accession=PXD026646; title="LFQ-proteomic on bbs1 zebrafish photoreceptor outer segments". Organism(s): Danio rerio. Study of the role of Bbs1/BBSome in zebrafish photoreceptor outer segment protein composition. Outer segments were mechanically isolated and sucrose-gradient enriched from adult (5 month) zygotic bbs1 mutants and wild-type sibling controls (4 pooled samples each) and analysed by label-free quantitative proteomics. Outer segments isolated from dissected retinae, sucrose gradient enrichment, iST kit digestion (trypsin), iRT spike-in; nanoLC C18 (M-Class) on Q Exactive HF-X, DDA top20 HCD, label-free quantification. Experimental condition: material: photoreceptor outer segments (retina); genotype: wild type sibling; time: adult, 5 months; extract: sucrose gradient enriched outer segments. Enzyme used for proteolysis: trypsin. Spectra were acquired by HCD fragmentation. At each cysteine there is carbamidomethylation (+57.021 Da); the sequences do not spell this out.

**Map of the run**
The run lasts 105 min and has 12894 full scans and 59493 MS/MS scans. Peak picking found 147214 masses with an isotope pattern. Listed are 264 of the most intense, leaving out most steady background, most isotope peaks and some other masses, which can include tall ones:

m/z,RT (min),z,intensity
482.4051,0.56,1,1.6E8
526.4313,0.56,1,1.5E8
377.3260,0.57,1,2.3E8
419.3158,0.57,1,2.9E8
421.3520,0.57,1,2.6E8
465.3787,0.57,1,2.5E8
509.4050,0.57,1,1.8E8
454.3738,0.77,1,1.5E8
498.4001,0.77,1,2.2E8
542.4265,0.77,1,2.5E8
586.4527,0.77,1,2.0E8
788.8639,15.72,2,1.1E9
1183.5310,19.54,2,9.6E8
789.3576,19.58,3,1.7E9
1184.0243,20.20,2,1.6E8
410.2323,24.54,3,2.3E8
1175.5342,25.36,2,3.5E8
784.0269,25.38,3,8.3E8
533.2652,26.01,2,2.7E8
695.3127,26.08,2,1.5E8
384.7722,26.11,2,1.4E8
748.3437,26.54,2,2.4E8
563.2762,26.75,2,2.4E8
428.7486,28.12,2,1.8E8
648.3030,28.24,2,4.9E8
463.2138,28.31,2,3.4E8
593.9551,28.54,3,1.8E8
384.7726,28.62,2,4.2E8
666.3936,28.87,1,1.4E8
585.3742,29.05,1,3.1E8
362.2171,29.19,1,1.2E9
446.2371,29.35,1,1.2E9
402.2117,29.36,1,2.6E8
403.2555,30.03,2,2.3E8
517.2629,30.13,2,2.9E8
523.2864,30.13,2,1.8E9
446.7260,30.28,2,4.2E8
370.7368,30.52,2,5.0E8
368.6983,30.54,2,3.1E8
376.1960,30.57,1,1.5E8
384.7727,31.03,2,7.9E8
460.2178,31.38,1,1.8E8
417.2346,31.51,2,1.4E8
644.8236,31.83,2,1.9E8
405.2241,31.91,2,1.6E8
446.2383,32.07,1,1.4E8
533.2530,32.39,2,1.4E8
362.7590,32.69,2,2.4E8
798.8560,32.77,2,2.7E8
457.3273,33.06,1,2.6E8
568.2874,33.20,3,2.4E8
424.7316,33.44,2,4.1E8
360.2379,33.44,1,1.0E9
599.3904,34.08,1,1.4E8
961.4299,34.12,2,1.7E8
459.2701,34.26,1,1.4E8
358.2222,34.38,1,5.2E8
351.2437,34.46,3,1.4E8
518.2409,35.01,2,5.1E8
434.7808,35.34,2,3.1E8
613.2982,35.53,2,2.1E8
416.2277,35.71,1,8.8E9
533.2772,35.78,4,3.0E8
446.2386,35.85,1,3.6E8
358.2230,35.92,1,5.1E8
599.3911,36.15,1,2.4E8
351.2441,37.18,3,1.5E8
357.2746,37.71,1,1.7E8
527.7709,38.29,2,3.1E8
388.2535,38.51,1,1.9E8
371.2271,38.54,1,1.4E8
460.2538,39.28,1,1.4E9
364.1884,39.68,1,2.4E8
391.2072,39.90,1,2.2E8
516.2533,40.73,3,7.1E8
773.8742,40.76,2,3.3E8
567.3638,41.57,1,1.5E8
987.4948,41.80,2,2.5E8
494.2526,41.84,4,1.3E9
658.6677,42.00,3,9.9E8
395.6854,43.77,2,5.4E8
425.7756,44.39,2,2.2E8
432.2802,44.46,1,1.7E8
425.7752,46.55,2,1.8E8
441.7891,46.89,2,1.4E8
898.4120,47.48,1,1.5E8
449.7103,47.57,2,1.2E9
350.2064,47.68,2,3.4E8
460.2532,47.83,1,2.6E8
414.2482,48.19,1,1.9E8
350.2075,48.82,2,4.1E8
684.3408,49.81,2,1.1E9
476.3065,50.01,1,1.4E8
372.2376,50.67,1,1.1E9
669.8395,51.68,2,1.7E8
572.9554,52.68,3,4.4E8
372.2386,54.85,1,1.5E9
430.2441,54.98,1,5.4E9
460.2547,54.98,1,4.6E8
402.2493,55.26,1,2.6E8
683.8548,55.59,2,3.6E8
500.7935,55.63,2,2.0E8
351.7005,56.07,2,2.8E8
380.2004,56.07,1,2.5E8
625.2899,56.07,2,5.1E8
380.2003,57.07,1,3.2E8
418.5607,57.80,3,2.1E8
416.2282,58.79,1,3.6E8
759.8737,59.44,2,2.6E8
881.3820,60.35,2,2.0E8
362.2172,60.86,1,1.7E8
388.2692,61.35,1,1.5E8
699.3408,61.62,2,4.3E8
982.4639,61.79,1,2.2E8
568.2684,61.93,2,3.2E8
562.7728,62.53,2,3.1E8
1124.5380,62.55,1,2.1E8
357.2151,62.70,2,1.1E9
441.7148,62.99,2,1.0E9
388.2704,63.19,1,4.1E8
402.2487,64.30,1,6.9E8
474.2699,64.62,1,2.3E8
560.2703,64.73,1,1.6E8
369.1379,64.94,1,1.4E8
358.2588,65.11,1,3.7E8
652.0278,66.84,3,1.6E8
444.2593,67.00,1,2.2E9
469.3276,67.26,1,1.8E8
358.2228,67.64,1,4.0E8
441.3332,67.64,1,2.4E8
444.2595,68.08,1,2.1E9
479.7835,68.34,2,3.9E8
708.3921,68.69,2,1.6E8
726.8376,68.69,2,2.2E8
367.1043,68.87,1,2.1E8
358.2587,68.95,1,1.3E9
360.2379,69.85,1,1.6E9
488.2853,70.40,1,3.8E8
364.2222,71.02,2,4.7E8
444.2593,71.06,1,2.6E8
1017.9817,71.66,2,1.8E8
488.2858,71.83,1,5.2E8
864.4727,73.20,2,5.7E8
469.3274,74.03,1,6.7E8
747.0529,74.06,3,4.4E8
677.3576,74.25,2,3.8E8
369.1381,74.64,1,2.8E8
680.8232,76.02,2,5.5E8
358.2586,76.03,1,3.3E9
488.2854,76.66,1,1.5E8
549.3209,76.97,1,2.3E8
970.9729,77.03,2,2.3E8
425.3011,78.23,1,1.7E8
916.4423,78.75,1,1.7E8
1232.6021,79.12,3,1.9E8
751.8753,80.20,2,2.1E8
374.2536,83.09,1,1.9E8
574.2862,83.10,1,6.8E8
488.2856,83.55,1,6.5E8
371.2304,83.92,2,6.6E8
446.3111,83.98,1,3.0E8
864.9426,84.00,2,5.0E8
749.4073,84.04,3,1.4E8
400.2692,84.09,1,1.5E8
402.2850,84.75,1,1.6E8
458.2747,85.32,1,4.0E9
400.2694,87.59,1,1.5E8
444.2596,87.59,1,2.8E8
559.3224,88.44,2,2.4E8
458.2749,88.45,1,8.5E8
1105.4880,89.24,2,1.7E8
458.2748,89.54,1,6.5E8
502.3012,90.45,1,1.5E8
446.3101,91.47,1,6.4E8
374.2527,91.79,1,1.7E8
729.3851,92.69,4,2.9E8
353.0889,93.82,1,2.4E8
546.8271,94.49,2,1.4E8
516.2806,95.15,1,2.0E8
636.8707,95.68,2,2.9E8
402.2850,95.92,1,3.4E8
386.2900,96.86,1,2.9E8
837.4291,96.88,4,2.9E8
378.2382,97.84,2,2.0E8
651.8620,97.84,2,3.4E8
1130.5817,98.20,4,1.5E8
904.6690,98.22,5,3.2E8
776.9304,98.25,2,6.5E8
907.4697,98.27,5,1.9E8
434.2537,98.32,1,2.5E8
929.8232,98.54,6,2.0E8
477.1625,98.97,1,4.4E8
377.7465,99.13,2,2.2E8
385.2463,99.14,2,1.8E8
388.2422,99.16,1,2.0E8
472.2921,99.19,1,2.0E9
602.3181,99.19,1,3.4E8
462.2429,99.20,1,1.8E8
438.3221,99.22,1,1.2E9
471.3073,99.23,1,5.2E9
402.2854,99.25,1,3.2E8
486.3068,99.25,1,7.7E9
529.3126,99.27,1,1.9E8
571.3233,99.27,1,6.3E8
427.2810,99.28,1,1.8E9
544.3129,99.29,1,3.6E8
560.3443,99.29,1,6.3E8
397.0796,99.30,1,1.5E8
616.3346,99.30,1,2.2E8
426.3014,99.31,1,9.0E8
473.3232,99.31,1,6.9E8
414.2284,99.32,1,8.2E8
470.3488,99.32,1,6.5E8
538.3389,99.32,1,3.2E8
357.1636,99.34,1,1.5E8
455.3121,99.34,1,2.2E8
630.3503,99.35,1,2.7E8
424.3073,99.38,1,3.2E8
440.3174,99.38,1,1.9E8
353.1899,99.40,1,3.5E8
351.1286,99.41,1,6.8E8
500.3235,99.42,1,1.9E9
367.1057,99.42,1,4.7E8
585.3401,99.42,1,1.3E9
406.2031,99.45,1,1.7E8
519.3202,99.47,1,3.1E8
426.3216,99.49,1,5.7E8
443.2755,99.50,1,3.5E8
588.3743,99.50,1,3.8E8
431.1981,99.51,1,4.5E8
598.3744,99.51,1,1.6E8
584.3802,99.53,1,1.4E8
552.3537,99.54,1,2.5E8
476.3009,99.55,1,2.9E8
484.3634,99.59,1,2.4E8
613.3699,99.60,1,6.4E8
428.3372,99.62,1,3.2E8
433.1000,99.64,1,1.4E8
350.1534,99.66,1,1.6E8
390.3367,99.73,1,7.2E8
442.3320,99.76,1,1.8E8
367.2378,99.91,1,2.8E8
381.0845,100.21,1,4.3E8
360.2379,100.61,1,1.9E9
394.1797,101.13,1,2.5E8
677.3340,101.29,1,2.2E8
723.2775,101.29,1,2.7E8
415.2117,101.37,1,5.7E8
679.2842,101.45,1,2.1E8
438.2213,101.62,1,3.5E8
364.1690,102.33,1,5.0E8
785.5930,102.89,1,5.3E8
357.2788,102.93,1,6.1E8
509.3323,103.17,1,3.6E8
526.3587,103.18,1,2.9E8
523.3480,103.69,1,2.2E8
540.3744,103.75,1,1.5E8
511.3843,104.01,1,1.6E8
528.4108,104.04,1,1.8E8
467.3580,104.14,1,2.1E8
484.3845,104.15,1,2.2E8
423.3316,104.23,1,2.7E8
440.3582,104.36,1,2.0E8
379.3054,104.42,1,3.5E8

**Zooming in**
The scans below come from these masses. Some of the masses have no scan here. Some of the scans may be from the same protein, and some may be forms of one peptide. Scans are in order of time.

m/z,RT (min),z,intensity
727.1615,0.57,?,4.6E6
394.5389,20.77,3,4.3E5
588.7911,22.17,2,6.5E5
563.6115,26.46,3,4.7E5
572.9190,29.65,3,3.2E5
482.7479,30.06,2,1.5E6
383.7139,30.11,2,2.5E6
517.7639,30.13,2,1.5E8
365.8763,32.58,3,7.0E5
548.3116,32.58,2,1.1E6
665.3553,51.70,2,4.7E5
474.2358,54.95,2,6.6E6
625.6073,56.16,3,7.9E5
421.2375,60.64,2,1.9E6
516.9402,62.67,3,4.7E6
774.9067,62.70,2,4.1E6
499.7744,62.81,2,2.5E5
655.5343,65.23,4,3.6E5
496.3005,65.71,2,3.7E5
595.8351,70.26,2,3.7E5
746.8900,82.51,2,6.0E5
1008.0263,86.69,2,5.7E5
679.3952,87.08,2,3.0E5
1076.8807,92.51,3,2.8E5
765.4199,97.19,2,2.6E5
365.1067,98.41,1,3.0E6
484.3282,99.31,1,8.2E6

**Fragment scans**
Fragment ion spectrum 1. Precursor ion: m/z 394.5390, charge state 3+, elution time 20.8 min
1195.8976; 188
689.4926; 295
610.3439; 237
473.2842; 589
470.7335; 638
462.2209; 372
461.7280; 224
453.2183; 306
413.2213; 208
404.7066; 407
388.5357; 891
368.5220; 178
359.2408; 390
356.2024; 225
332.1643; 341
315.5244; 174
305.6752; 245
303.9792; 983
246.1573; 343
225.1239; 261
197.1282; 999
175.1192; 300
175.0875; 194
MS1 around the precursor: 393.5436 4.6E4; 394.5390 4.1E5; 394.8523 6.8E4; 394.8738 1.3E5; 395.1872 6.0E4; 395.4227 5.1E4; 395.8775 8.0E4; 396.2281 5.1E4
First choice: QLDNTHNLAR (prob. 99%)
Source protein: a variant or close relative of Coiled-coil-helix-coiled-coil-helix domain containing 6b isoform X1 (chchd6b, A0A8M2BFY9)
Labelled peaks: 175.1192 (y1); 246.1573 (y2); 359.2408 (y3); 473.2842 (y4); 610.3439 (y5); 305.6752 (y5++); 356.2024 (y6++); 413.2213 (y7++); 470.7335 (y8++); 404.7066 (y7-NH3++); 461.7280 (y8-H2O++); 462.2209 (y8-NH3++); 225.1239 (b2-NH3); 388.5357 (prec-H2O+++)

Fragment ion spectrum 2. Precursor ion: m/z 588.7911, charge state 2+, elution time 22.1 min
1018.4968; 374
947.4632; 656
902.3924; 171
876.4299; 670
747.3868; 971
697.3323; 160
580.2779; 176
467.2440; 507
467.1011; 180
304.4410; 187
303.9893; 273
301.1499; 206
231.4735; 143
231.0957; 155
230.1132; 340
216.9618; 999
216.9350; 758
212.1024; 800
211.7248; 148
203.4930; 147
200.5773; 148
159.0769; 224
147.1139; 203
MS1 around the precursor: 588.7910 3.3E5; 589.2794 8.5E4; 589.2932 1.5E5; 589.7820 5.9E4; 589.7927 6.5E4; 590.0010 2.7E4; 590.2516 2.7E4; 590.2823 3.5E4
First choice: ASAAETQEELK (prob. 99%)
Source protein: Coiled-coil-helix-coiled-coil-helix domain containing 6b isoform X1 (chchd6b, A0A8M2BFY9)
Labelled peaks: 147.1139 (y1); 747.3868 (y6); 876.4299 (y7); 947.4632 (y8); 1018.4968 (y9); 159.0769 (b2); 230.1132 (b3); 301.1499 (b4); 212.1024 (b3-H2O); 580.2779 (prec-NH3++); 231.0957 (ET internal)

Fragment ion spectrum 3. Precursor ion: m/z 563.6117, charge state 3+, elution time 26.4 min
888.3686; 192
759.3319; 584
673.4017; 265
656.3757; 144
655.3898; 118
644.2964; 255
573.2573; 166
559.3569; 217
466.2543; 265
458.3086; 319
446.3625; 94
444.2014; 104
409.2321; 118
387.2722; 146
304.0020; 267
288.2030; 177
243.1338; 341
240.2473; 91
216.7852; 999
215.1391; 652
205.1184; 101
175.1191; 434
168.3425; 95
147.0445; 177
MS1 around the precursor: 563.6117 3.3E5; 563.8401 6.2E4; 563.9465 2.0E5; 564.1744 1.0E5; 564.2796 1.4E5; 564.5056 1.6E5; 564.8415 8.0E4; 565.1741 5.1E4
First choice: ERESAADEQNTAVLR (prob. 99%)
Source protein: Coiled-coil-helix-coiled-coil-helix domain containing 6b isoform X1 (chchd6b, A0A8M2BFY9)
Labelled peaks: 175.1191 (y1); 288.2030 (y2); 387.2722 (y3); 458.3086 (y4); 559.3569 (y5); 673.4017 (y6); 573.2573 (b5); 644.2964 (b6); 759.3319 (b7); 888.3686 (b8); 655.3898 (y6-H2O); 656.3757 (y6-NH3)

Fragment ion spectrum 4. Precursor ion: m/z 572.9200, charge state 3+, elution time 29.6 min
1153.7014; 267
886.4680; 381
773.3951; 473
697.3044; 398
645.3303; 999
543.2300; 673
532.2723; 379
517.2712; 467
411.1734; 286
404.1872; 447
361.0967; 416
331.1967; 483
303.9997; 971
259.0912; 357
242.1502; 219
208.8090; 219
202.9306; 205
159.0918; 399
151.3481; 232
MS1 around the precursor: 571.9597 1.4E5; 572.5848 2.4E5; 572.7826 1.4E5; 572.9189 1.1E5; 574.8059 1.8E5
First choice: HYQGGPGADDWSNPSK as its M+1 isotope (prob. 90%)
Source protein: Protein-serine/threonine kinase (pdk3a, A0A2R8QMA3)
Labelled peaks: 331.1967 (y3); 532.2723 (y5); 543.2300 (b5); 697.3044 (b7); 411.1734 (b3-H2O); 159.0918 (immonium W)

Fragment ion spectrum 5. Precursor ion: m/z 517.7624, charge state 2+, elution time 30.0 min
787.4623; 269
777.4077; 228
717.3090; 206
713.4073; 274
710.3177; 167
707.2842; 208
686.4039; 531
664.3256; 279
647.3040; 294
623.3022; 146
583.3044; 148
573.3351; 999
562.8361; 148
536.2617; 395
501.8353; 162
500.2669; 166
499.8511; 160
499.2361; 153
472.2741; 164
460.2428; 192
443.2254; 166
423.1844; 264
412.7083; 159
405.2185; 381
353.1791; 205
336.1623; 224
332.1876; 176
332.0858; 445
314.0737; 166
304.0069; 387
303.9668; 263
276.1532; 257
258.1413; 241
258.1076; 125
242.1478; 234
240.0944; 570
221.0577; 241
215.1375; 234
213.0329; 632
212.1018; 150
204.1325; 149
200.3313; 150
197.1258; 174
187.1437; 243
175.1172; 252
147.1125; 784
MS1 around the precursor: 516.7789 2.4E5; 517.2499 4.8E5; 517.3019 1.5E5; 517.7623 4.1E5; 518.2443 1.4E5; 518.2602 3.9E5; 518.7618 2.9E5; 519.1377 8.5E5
First choice: EQLQLM[+15.9949]EK (prob. 85%)
Source protein: Coiled-coil-helix-coiled-coil-helix domain containing 6b isoform X1 (chchd6b, A0A8M2BFY9)
Labelled peaks: 147.1125 (y1); 276.1532 (y2); 423.1844 (y3); 536.2617 (y4); 664.3256 (y5); 777.4077 (y6); 258.1076 (b2); 258.1413 (y2-H2O); 472.2741 (y4-CH4SO); 647.3040 (y5-NH3); 713.4073 (y6-CH4SO); 240.0944 (b2-H2O); 353.1791 (b3-H2O)

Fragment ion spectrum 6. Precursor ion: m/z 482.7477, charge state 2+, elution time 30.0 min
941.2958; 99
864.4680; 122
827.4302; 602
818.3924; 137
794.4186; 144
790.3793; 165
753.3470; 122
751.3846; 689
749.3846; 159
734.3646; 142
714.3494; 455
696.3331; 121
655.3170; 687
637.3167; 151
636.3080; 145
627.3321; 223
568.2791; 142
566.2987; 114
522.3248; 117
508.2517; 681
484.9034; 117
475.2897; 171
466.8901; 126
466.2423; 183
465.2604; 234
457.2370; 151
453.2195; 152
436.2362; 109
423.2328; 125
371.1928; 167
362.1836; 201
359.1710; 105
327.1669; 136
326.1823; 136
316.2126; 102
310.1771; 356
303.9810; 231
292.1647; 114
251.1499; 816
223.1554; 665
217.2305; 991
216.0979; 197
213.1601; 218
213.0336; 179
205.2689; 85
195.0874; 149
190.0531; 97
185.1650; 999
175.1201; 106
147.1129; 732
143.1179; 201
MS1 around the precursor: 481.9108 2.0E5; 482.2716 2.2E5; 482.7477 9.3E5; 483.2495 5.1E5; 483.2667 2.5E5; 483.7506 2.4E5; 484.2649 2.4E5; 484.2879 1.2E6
First choice: HLEQFYK (prob. 98%)
Source protein: Coiled-coil-helix-coiled-coil-helix domain containing 6b isoform X1 (chchd6b, A0A8M2BFY9)
Labelled peaks: 147.1129 (y1); 310.1771 (y2); 457.2370 (y3); 714.3494 (y5); 827.4302 (y6); 251.1499 (b2); 508.2517 (b4); 655.3170 (b5); 818.3924 (b6); 292.1647 (y2-H2O); 568.2791 (y4-NH3); 696.3331 (y5-H2O); 362.1836 (b3-H2O); 637.3167 (b5-H2O); 223.1554 (a2); 371.1928 (LEQ internal)

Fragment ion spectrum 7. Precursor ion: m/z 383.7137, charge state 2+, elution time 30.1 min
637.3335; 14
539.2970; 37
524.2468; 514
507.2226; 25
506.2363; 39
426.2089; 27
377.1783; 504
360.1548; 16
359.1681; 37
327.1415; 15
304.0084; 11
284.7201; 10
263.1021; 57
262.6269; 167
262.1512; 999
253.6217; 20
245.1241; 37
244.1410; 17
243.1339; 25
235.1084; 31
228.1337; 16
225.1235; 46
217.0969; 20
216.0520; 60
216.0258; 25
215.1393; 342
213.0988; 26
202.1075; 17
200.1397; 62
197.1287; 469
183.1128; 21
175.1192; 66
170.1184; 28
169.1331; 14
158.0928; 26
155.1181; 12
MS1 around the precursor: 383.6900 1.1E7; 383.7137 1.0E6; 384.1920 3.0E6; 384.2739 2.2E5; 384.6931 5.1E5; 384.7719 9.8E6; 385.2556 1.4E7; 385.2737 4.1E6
First choice: NLLVNHG (prob. 90%)
Source protein: Coiled-coil-helix-coiled-coil-helix domain containing 6b isoform X1 (chchd6b, A0A8M2BFY9)
Labelled peaks: 213.0988 (y2); 327.1415 (y3); 426.2089 (y4); 539.2970 (y5); 228.1337 (b2); 200.1397 (a2)

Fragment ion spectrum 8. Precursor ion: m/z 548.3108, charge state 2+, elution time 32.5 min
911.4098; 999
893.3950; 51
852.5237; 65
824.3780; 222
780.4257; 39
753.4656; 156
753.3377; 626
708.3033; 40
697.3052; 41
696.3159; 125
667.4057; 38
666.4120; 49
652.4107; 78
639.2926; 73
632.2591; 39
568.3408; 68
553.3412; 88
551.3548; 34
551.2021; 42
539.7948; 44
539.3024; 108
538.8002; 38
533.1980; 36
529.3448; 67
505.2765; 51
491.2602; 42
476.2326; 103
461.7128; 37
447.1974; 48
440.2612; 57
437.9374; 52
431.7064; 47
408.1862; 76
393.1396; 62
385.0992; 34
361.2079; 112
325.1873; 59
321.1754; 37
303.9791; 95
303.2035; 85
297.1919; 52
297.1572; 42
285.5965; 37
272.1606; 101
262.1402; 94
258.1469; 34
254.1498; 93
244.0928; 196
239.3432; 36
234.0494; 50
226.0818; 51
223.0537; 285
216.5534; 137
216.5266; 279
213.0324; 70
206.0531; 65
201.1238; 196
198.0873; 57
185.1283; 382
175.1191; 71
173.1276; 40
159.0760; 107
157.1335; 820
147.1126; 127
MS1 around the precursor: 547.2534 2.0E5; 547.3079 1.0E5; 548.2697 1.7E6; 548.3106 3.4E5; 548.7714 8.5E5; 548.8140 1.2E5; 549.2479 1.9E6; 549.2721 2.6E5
First choice: ENVTVLHGVK (prob. 90%)
Source protein: Coiled-coil-helix-coiled-coil-helix domain containing 6b isoform X1 (chchd6b, A0A8M2BFY9)
Labelled peaks: 147.1126 (y1); 303.2035 (y3); 440.2612 (y4); 553.3412 (y5); 652.4107 (y6); 753.4656 (y7); 852.5237 (y8); 244.0928 (b2); 226.0818 (b2-H2O); 539.3024 (prec-H2O++); 539.7948 (prec-NH3++)

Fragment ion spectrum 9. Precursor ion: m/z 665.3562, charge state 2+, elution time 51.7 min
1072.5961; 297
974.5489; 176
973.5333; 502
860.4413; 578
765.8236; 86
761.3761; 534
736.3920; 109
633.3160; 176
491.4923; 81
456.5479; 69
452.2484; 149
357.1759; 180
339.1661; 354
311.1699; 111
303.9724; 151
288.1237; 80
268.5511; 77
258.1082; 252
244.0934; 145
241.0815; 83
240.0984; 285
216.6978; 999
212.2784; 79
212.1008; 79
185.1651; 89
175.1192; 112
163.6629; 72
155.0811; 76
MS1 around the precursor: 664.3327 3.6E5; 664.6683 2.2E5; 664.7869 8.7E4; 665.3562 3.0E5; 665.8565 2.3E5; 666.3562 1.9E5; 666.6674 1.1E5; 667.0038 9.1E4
First choice: EQVLVQEELSR (prob. 98%)
Source protein: Coiled-coil-helix-coiled-coil-helix domain containing 6b isoform X1 (chchd6b, A0A8M2BFY9)
Labelled peaks: 175.1192 (y1); 633.3160 (y5); 761.3761 (y6); 860.4413 (y7); 973.5333 (y8); 1072.5961 (y9); 258.1082 (b2); 357.1759 (b3); 240.0984 (b2-H2O); 241.0815 (b2-NH3); 339.1661 (b3-H2O); 452.2484 (b4-H2O)

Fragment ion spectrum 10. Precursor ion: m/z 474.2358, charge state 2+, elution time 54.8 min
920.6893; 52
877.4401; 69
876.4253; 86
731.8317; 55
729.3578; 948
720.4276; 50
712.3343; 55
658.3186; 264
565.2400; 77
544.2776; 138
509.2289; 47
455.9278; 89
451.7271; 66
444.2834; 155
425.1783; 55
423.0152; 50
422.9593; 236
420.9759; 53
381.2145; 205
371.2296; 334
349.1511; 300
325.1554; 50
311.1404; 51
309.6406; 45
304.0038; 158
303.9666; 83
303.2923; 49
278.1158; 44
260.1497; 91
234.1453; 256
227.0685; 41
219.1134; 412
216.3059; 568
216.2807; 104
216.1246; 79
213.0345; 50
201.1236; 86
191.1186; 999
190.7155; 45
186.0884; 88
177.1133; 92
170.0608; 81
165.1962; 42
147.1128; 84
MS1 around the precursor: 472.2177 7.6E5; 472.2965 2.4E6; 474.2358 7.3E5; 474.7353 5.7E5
First choice: AFANYFSK (prob. 99%)
Source protein: Cytochrome b-c1 complex subunit 8 (uqcrq, F1QEJ5)
Labelled peaks: 147.1128 (y1); 234.1453 (y2); 381.2145 (y3); 544.2776 (y4); 658.3186 (y5); 729.3578 (y6); 876.4253 (y7); 219.1134 (b2); 712.3343 (y6-NH3); 191.1186 (a2); 186.0884 (AN internal); 278.1158 (NY internal); 311.1404 (YF internal); 349.1511 (ANY internal)

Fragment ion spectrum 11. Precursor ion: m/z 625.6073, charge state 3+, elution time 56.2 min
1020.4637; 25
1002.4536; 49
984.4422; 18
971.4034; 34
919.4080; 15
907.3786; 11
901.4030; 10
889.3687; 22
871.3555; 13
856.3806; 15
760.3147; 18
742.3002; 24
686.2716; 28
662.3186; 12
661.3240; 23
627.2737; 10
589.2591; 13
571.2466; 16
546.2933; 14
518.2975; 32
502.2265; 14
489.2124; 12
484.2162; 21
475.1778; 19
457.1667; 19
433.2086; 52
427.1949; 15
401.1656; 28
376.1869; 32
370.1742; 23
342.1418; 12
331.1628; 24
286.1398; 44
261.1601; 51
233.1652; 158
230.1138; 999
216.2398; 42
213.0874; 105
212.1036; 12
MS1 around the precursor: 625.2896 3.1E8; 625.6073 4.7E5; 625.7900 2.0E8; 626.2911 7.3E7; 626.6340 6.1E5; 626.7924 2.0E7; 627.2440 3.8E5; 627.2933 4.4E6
First choice: GSSQPSVSEDAHSQEDSK (prob. 60%)
Source protein: Homeobox protein cut-like (cux1a, E7F4J9), if the peptide is right
Labelled peaks: 901.4030 (y8); 331.1628 (y3-H2O); 342.1418 (b4-H2O)

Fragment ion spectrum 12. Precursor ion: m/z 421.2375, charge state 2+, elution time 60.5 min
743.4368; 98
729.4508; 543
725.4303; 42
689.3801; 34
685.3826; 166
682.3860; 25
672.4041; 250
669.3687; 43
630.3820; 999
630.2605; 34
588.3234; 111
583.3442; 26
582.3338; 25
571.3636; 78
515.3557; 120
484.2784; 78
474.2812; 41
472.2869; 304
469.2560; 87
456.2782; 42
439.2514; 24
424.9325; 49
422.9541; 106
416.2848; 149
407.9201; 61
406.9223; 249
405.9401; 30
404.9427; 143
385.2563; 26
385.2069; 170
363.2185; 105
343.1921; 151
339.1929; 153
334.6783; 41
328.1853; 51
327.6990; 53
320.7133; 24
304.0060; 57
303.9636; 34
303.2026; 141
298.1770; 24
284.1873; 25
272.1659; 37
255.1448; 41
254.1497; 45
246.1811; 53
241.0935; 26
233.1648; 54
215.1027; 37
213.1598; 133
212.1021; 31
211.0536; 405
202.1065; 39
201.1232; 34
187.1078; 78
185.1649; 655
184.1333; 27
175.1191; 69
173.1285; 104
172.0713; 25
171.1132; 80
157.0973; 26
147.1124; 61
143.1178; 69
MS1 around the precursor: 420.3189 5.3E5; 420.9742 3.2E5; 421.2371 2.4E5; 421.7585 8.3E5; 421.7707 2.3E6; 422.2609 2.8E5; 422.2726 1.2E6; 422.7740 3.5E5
First choice: GVPNLWR (prob. 80%)
Source protein: Cytochrome b-c1 complex subunit 8 (uqcrq, F1QEJ5), if the peptide is right
Labelled peaks: 175.1191 (y1); 474.2812 (y3); 588.3234 (y4); 685.3826 (y5); 343.1921 (y5++); 157.0973 (b2); 254.1497 (b3); 334.6783 (y5-NH3++)
Probably co-isolated: IVDVLGVK/2 at m/z 421.77, with 147.1124 (y1); 213.1598 (b2); 246.1811 (y2); 303.2026 (y3); 328.1853 (b3); 416.2848 (y4); 515.3557 (y5); 630.3820 (y6); 729.4508 (y7)

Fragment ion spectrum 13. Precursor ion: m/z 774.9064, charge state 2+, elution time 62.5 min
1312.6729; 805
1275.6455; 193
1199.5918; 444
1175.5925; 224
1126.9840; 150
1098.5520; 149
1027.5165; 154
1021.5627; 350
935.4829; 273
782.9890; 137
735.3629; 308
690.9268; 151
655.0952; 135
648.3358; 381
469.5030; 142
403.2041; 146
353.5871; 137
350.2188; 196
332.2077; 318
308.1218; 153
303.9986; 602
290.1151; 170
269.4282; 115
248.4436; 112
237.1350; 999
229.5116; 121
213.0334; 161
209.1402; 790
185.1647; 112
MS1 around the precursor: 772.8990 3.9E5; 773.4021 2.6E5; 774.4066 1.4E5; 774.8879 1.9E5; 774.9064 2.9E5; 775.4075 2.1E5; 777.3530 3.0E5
First choice: HVITYSISPFEQK (prob. 99%)
Source protein: Cytochrome b-c1 complex subunit 8 (uqcrq, F1QEJ5)
Labelled peaks: 648.3358 (y5); 735.3629 (y6); 935.4829 (y8); 1098.5520 (y9); 1199.5918 (y10); 1312.6729 (y11); 237.1350 (b2); 350.2188 (b3); 332.2077 (b3-H2O); 209.1402 (a2)

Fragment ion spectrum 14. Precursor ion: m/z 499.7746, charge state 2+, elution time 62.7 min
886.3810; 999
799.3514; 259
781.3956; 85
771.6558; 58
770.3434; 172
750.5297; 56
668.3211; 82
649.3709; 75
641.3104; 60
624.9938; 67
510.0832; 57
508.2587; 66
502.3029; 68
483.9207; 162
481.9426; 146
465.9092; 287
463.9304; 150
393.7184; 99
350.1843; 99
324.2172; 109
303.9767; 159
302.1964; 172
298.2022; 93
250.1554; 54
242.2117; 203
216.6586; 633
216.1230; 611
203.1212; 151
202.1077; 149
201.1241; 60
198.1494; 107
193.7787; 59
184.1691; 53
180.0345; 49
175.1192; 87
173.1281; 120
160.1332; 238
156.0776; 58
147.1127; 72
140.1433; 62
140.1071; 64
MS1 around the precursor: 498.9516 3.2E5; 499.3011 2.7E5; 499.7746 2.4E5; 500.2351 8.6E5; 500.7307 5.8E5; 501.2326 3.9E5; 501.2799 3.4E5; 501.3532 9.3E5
First choice: [+42.0106]-GLHFGNLAK (prob. 90%)
Source protein: Cytochrome b-c1 complex subunit 8 (uqcrq, F1QEJ5)
Labelled peaks: 147.1127 (y1); 502.3029 (y5); 649.3709 (y6); 393.7184 (y7++); 350.1843 (b3); 668.3211 (b6); 781.3956 (b7); 201.1241 (y2-NH3)

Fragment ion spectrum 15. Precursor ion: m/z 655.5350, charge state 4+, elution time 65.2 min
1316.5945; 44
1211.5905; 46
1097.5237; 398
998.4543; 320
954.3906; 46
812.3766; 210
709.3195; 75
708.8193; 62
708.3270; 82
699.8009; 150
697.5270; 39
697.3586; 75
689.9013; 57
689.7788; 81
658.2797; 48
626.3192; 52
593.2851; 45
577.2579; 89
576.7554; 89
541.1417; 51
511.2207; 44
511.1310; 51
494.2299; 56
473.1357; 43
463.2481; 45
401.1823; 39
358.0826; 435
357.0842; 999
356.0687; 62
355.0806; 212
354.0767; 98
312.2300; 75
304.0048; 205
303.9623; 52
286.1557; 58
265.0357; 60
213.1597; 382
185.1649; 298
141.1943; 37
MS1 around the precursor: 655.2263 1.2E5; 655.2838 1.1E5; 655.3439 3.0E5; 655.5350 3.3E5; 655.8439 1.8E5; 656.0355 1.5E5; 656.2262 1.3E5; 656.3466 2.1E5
First choice: NLQHHNYNMYTFTDMDVEM[+15.9949]AK as its M+1 isotope (prob. 90%)
Source protein: NADH dehydrogenase [ubiquinone] flavoprotein 3, mitochondrial isoform X1 (ndufv3, A0A8M3BCF6)
Labelled peaks: 494.2299 (y4); 708.3270 (y6); 954.3906 (y8); 576.7554 (b9++); 658.2797 (b10++); 708.8193 (b11++); 699.8009 (b11-H2O++); 577.2579 (b9++ M+1); 709.3195 (b11++ M+1)

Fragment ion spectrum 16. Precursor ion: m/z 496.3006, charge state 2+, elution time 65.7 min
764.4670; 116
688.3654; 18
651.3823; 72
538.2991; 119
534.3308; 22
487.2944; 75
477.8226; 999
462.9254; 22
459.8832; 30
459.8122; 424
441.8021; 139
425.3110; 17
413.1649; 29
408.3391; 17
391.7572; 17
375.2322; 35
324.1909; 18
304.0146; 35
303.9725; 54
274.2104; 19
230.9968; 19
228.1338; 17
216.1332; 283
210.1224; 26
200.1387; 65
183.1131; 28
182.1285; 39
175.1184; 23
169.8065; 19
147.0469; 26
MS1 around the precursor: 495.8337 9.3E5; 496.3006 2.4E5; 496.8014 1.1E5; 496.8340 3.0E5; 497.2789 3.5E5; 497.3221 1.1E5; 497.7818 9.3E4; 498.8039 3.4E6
First choice: QVLLYSIR (prob. 99%)
Source protein: Protein FAM91A1 (fam91a1, Q6TEP1)
Labelled peaks: 175.1184 (y1); 375.2322 (y3); 538.2991 (y4); 651.3823 (y5); 764.4670 (y6); 228.1338 (b2); 210.1224 (b2-H2O); 324.1909 (b3-NH3); 200.1387 (a2); 487.2944 (prec-H2O++)

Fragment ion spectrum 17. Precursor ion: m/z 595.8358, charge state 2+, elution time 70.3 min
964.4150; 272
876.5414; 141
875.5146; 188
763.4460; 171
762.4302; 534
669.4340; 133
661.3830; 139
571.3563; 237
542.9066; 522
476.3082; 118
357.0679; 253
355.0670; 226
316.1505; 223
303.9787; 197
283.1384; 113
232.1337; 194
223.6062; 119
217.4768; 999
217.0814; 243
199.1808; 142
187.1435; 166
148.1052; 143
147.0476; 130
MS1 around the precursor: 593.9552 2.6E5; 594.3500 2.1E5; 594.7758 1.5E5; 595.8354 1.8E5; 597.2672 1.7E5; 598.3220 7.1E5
First choice: TDVITSALSGVK (prob. 90%)
Source protein: polyribonucleotide nucleotidyltransferase (pnpt1, G5CTT5)
Labelled peaks: 661.3830 (y7); 762.4302 (y8); 875.5146 (y9); 217.0814 (b2); 316.1505 (b3)

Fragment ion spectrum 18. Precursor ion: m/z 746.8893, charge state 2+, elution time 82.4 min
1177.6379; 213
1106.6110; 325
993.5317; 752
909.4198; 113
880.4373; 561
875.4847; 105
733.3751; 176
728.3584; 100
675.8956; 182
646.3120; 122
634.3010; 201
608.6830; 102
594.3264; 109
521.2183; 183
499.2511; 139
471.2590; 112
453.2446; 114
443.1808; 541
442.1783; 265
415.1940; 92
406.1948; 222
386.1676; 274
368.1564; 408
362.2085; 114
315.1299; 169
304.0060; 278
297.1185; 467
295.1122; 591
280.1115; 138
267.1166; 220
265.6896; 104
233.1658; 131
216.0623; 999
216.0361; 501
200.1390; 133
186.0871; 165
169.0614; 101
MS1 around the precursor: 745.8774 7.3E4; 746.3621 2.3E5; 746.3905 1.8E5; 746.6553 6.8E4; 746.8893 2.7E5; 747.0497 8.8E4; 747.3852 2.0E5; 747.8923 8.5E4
First choice: EGQAIIFVIDSGDK as its M+1 isotope (prob. 99%)
Source protein: ADP-ribosylation factor-like protein 6 (arl6, Q5M9P8)
Labelled peaks: 406.1948 (y4); 521.2183 (y5); 634.3010 (y6); 733.3751 (y7); 880.4373 (y8); 993.5317 (y9); 1106.6110 (y10); 1177.6379 (y11); 315.1299 (b3); 386.1676 (b4); 499.2511 (b5); 169.0614 (b2-H2O); 297.1185 (b3-H2O); 368.1564 (b4-H2O); 594.3264 (b6-H2O); 471.2590 (a5); 186.0871 (GQ internal)

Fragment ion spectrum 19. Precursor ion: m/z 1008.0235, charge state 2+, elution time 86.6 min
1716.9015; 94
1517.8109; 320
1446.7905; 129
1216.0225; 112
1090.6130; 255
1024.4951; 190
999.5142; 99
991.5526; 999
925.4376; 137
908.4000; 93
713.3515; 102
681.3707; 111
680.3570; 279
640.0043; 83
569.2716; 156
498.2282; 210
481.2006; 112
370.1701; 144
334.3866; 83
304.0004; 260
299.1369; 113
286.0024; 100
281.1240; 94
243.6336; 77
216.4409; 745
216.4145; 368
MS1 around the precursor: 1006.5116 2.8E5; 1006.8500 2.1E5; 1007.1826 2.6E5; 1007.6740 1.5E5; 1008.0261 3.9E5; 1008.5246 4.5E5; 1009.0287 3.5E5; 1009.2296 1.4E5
First choice: PSNAQAQDIVPTIGFSIEK (prob. 90%)
Source protein: ADP-ribosylation factor-like protein 6 (arl6, Q5M9P8)
Labelled peaks: 680.3570 (y6); 991.5526 (y9); 1090.6130 (y10); 1446.7905 (y13); 1517.8109 (y14); 1716.9015 (y16); 299.1369 (b3); 370.1701 (b4); 498.2282 (b5); 569.2716 (b6); 925.4376 (b9); 1024.4951 (b10); 281.1240 (b3-H2O); 481.2006 (b5-NH3); 908.4000 (b9-NH3); 999.5142 (prec-NH3++)

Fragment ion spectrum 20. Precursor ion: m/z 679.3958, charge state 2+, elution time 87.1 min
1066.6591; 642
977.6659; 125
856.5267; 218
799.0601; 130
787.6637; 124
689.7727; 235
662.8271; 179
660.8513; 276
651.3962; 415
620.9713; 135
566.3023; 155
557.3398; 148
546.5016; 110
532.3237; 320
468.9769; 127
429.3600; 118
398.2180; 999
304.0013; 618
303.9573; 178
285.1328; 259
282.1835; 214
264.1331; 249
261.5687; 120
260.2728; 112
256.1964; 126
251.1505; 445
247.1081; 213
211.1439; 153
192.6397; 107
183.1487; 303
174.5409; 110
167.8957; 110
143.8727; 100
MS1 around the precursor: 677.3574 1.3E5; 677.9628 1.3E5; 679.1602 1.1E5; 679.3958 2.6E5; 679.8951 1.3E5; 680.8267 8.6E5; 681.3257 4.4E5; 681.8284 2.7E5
First choice: QYPISLVLAPTR (prob. 60%)
Source protein: RNA helicase (ddx3xa, A0A8M9QFI7), if the peptide is right
Labelled peaks: 557.3398 (y5); 856.5267 (y8); 1066.6591 (y10); 264.1331 (a2)

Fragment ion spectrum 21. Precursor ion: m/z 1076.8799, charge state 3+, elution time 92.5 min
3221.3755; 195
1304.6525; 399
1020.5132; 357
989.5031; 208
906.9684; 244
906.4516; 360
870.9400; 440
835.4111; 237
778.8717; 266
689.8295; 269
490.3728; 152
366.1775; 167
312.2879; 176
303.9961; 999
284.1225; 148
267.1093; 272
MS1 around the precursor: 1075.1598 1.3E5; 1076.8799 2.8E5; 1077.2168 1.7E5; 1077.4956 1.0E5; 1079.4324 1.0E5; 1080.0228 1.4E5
First choice: [+42.0106]-SHVAVENVHGLDQQLAALDLSSADVQGVTGR (prob. 90%)
Source protein: a variant or close relative of RNA helicase (ddx3xa, A0A8M9QFI7)
Labelled peaks: 989.5031 (y10); 1304.6525 (y13); 267.1093 (b2); 366.1775 (b3); 778.8717 (b14++); 835.4111 (b15++); 870.9400 (b16++); 906.4516 (b17++); 1020.5132 (b19++)

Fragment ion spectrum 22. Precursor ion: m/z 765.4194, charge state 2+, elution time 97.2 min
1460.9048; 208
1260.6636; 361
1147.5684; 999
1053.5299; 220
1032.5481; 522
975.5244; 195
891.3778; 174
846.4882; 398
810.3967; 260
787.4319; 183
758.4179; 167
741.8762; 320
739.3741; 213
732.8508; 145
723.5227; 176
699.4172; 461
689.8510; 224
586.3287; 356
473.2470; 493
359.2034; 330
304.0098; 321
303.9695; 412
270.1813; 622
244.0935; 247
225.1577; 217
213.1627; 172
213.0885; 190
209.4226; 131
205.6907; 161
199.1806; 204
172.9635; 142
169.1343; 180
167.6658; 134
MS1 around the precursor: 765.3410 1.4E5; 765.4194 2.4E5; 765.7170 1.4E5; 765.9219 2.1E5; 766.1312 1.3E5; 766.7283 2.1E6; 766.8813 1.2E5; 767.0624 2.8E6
First choice: VGLLDGEFLINPSR (prob. 99%)
Source protein: polyribonucleotide nucleotidyltransferase (pnpt1, G5CTT5)
Labelled peaks: 359.2034 (y3); 473.2470 (y4); 586.3287 (y5); 699.4172 (y6); 846.4882 (y7); 975.5244 (y8); 1032.5481 (y9); 1147.5684 (y10); 1260.6636 (y11); 270.1813 (b3)

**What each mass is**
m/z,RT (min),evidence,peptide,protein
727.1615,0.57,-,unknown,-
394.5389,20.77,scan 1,QLDNTHNLAR,a variant or close relative of chchd6b
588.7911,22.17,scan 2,ASAAETQEELK,chchd6b
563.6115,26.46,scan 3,ERESAADEQNTAVLR,chchd6b
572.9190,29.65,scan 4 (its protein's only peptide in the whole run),HYQGGPGADDWSNPSK as its M+1 isotope,pdk3a (rests on one peptide)
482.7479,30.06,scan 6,HLEQFYK,chchd6b
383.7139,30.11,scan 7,NLLVNHG,chchd6b
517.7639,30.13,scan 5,EQLQLM[+15.9949]EK,chchd6b
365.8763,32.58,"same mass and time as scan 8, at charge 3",ENVTVLHGVK,chchd6b
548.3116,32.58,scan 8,ENVTVLHGVK,chchd6b
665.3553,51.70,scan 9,EQVLVQEELSR,chchd6b
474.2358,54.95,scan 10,AFANYFSK,uqcrq
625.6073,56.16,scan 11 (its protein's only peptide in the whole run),GSSQPSVSEDAHSQEDSK (uncertain),"cux1a, if the peptide is right (rests on one peptide)"
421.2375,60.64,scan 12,GVPNLWR (uncertain),"uqcrq, if the peptide is right"
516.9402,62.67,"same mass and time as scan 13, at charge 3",HVITYSISPFEQK,uqcrq
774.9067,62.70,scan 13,HVITYSISPFEQK,uqcrq
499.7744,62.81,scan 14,[+42.0106]-GLHFGNLAK,uqcrq
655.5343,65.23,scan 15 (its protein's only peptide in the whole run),NLQHHNYNMYTFTDMDVEM[+15.9949]AK as its M+1 isotope,ndufv3 (rests on one peptide)
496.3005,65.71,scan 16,QVLLYSIR,fam91a1
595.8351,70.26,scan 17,TDVITSALSGVK,pnpt1
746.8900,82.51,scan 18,EGQAIIFVIDSGDK as its M+1 isotope,arl6
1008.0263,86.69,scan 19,PSNAQAQDIVPTIGFSIEK,arl6
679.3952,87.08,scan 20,QYPISLVLAPTR (uncertain),"ddx3xa, if the peptide is right"
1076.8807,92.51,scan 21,[+42.0106]-SHVAVENVHGLDQQLAALDLSSADVQGVTGR,a variant or close relative of ddx3xa
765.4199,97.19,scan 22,VGLLDGEFLINPSR,pnpt1
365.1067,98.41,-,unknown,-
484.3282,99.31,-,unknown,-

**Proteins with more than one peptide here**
- Scans 1, 2, 3, 5, 6, 7, 8 and 9: 8 peptides of Coiled-coil-helix-coiled-coil-helix domain containing 6b isoform X1 (chchd6b, A0A8M2BFY9) or of its close relatives.
- Scans 10, 13 and 14: 3 peptides of Cytochrome b-c1 complex subunit 8 (uqcrq, F1QEJ5). These scans cover residues 2-10 and 13-33 of its 82 residues. Scan 12 may belong here too.
- Scans 17 and 22: 2 peptides of polyribonucleotide nucleotidyltransferase (pnpt1, G5CTT5). These scans cover residues 188-201 and 402-413 of its 776 residues.
- Scans 18 and 19: 2 peptides of ADP-ribosylation factor-like protein 6 (arl6, Q5M9P8). These scans cover residues 39-57 and 86-99 of its 186 residues.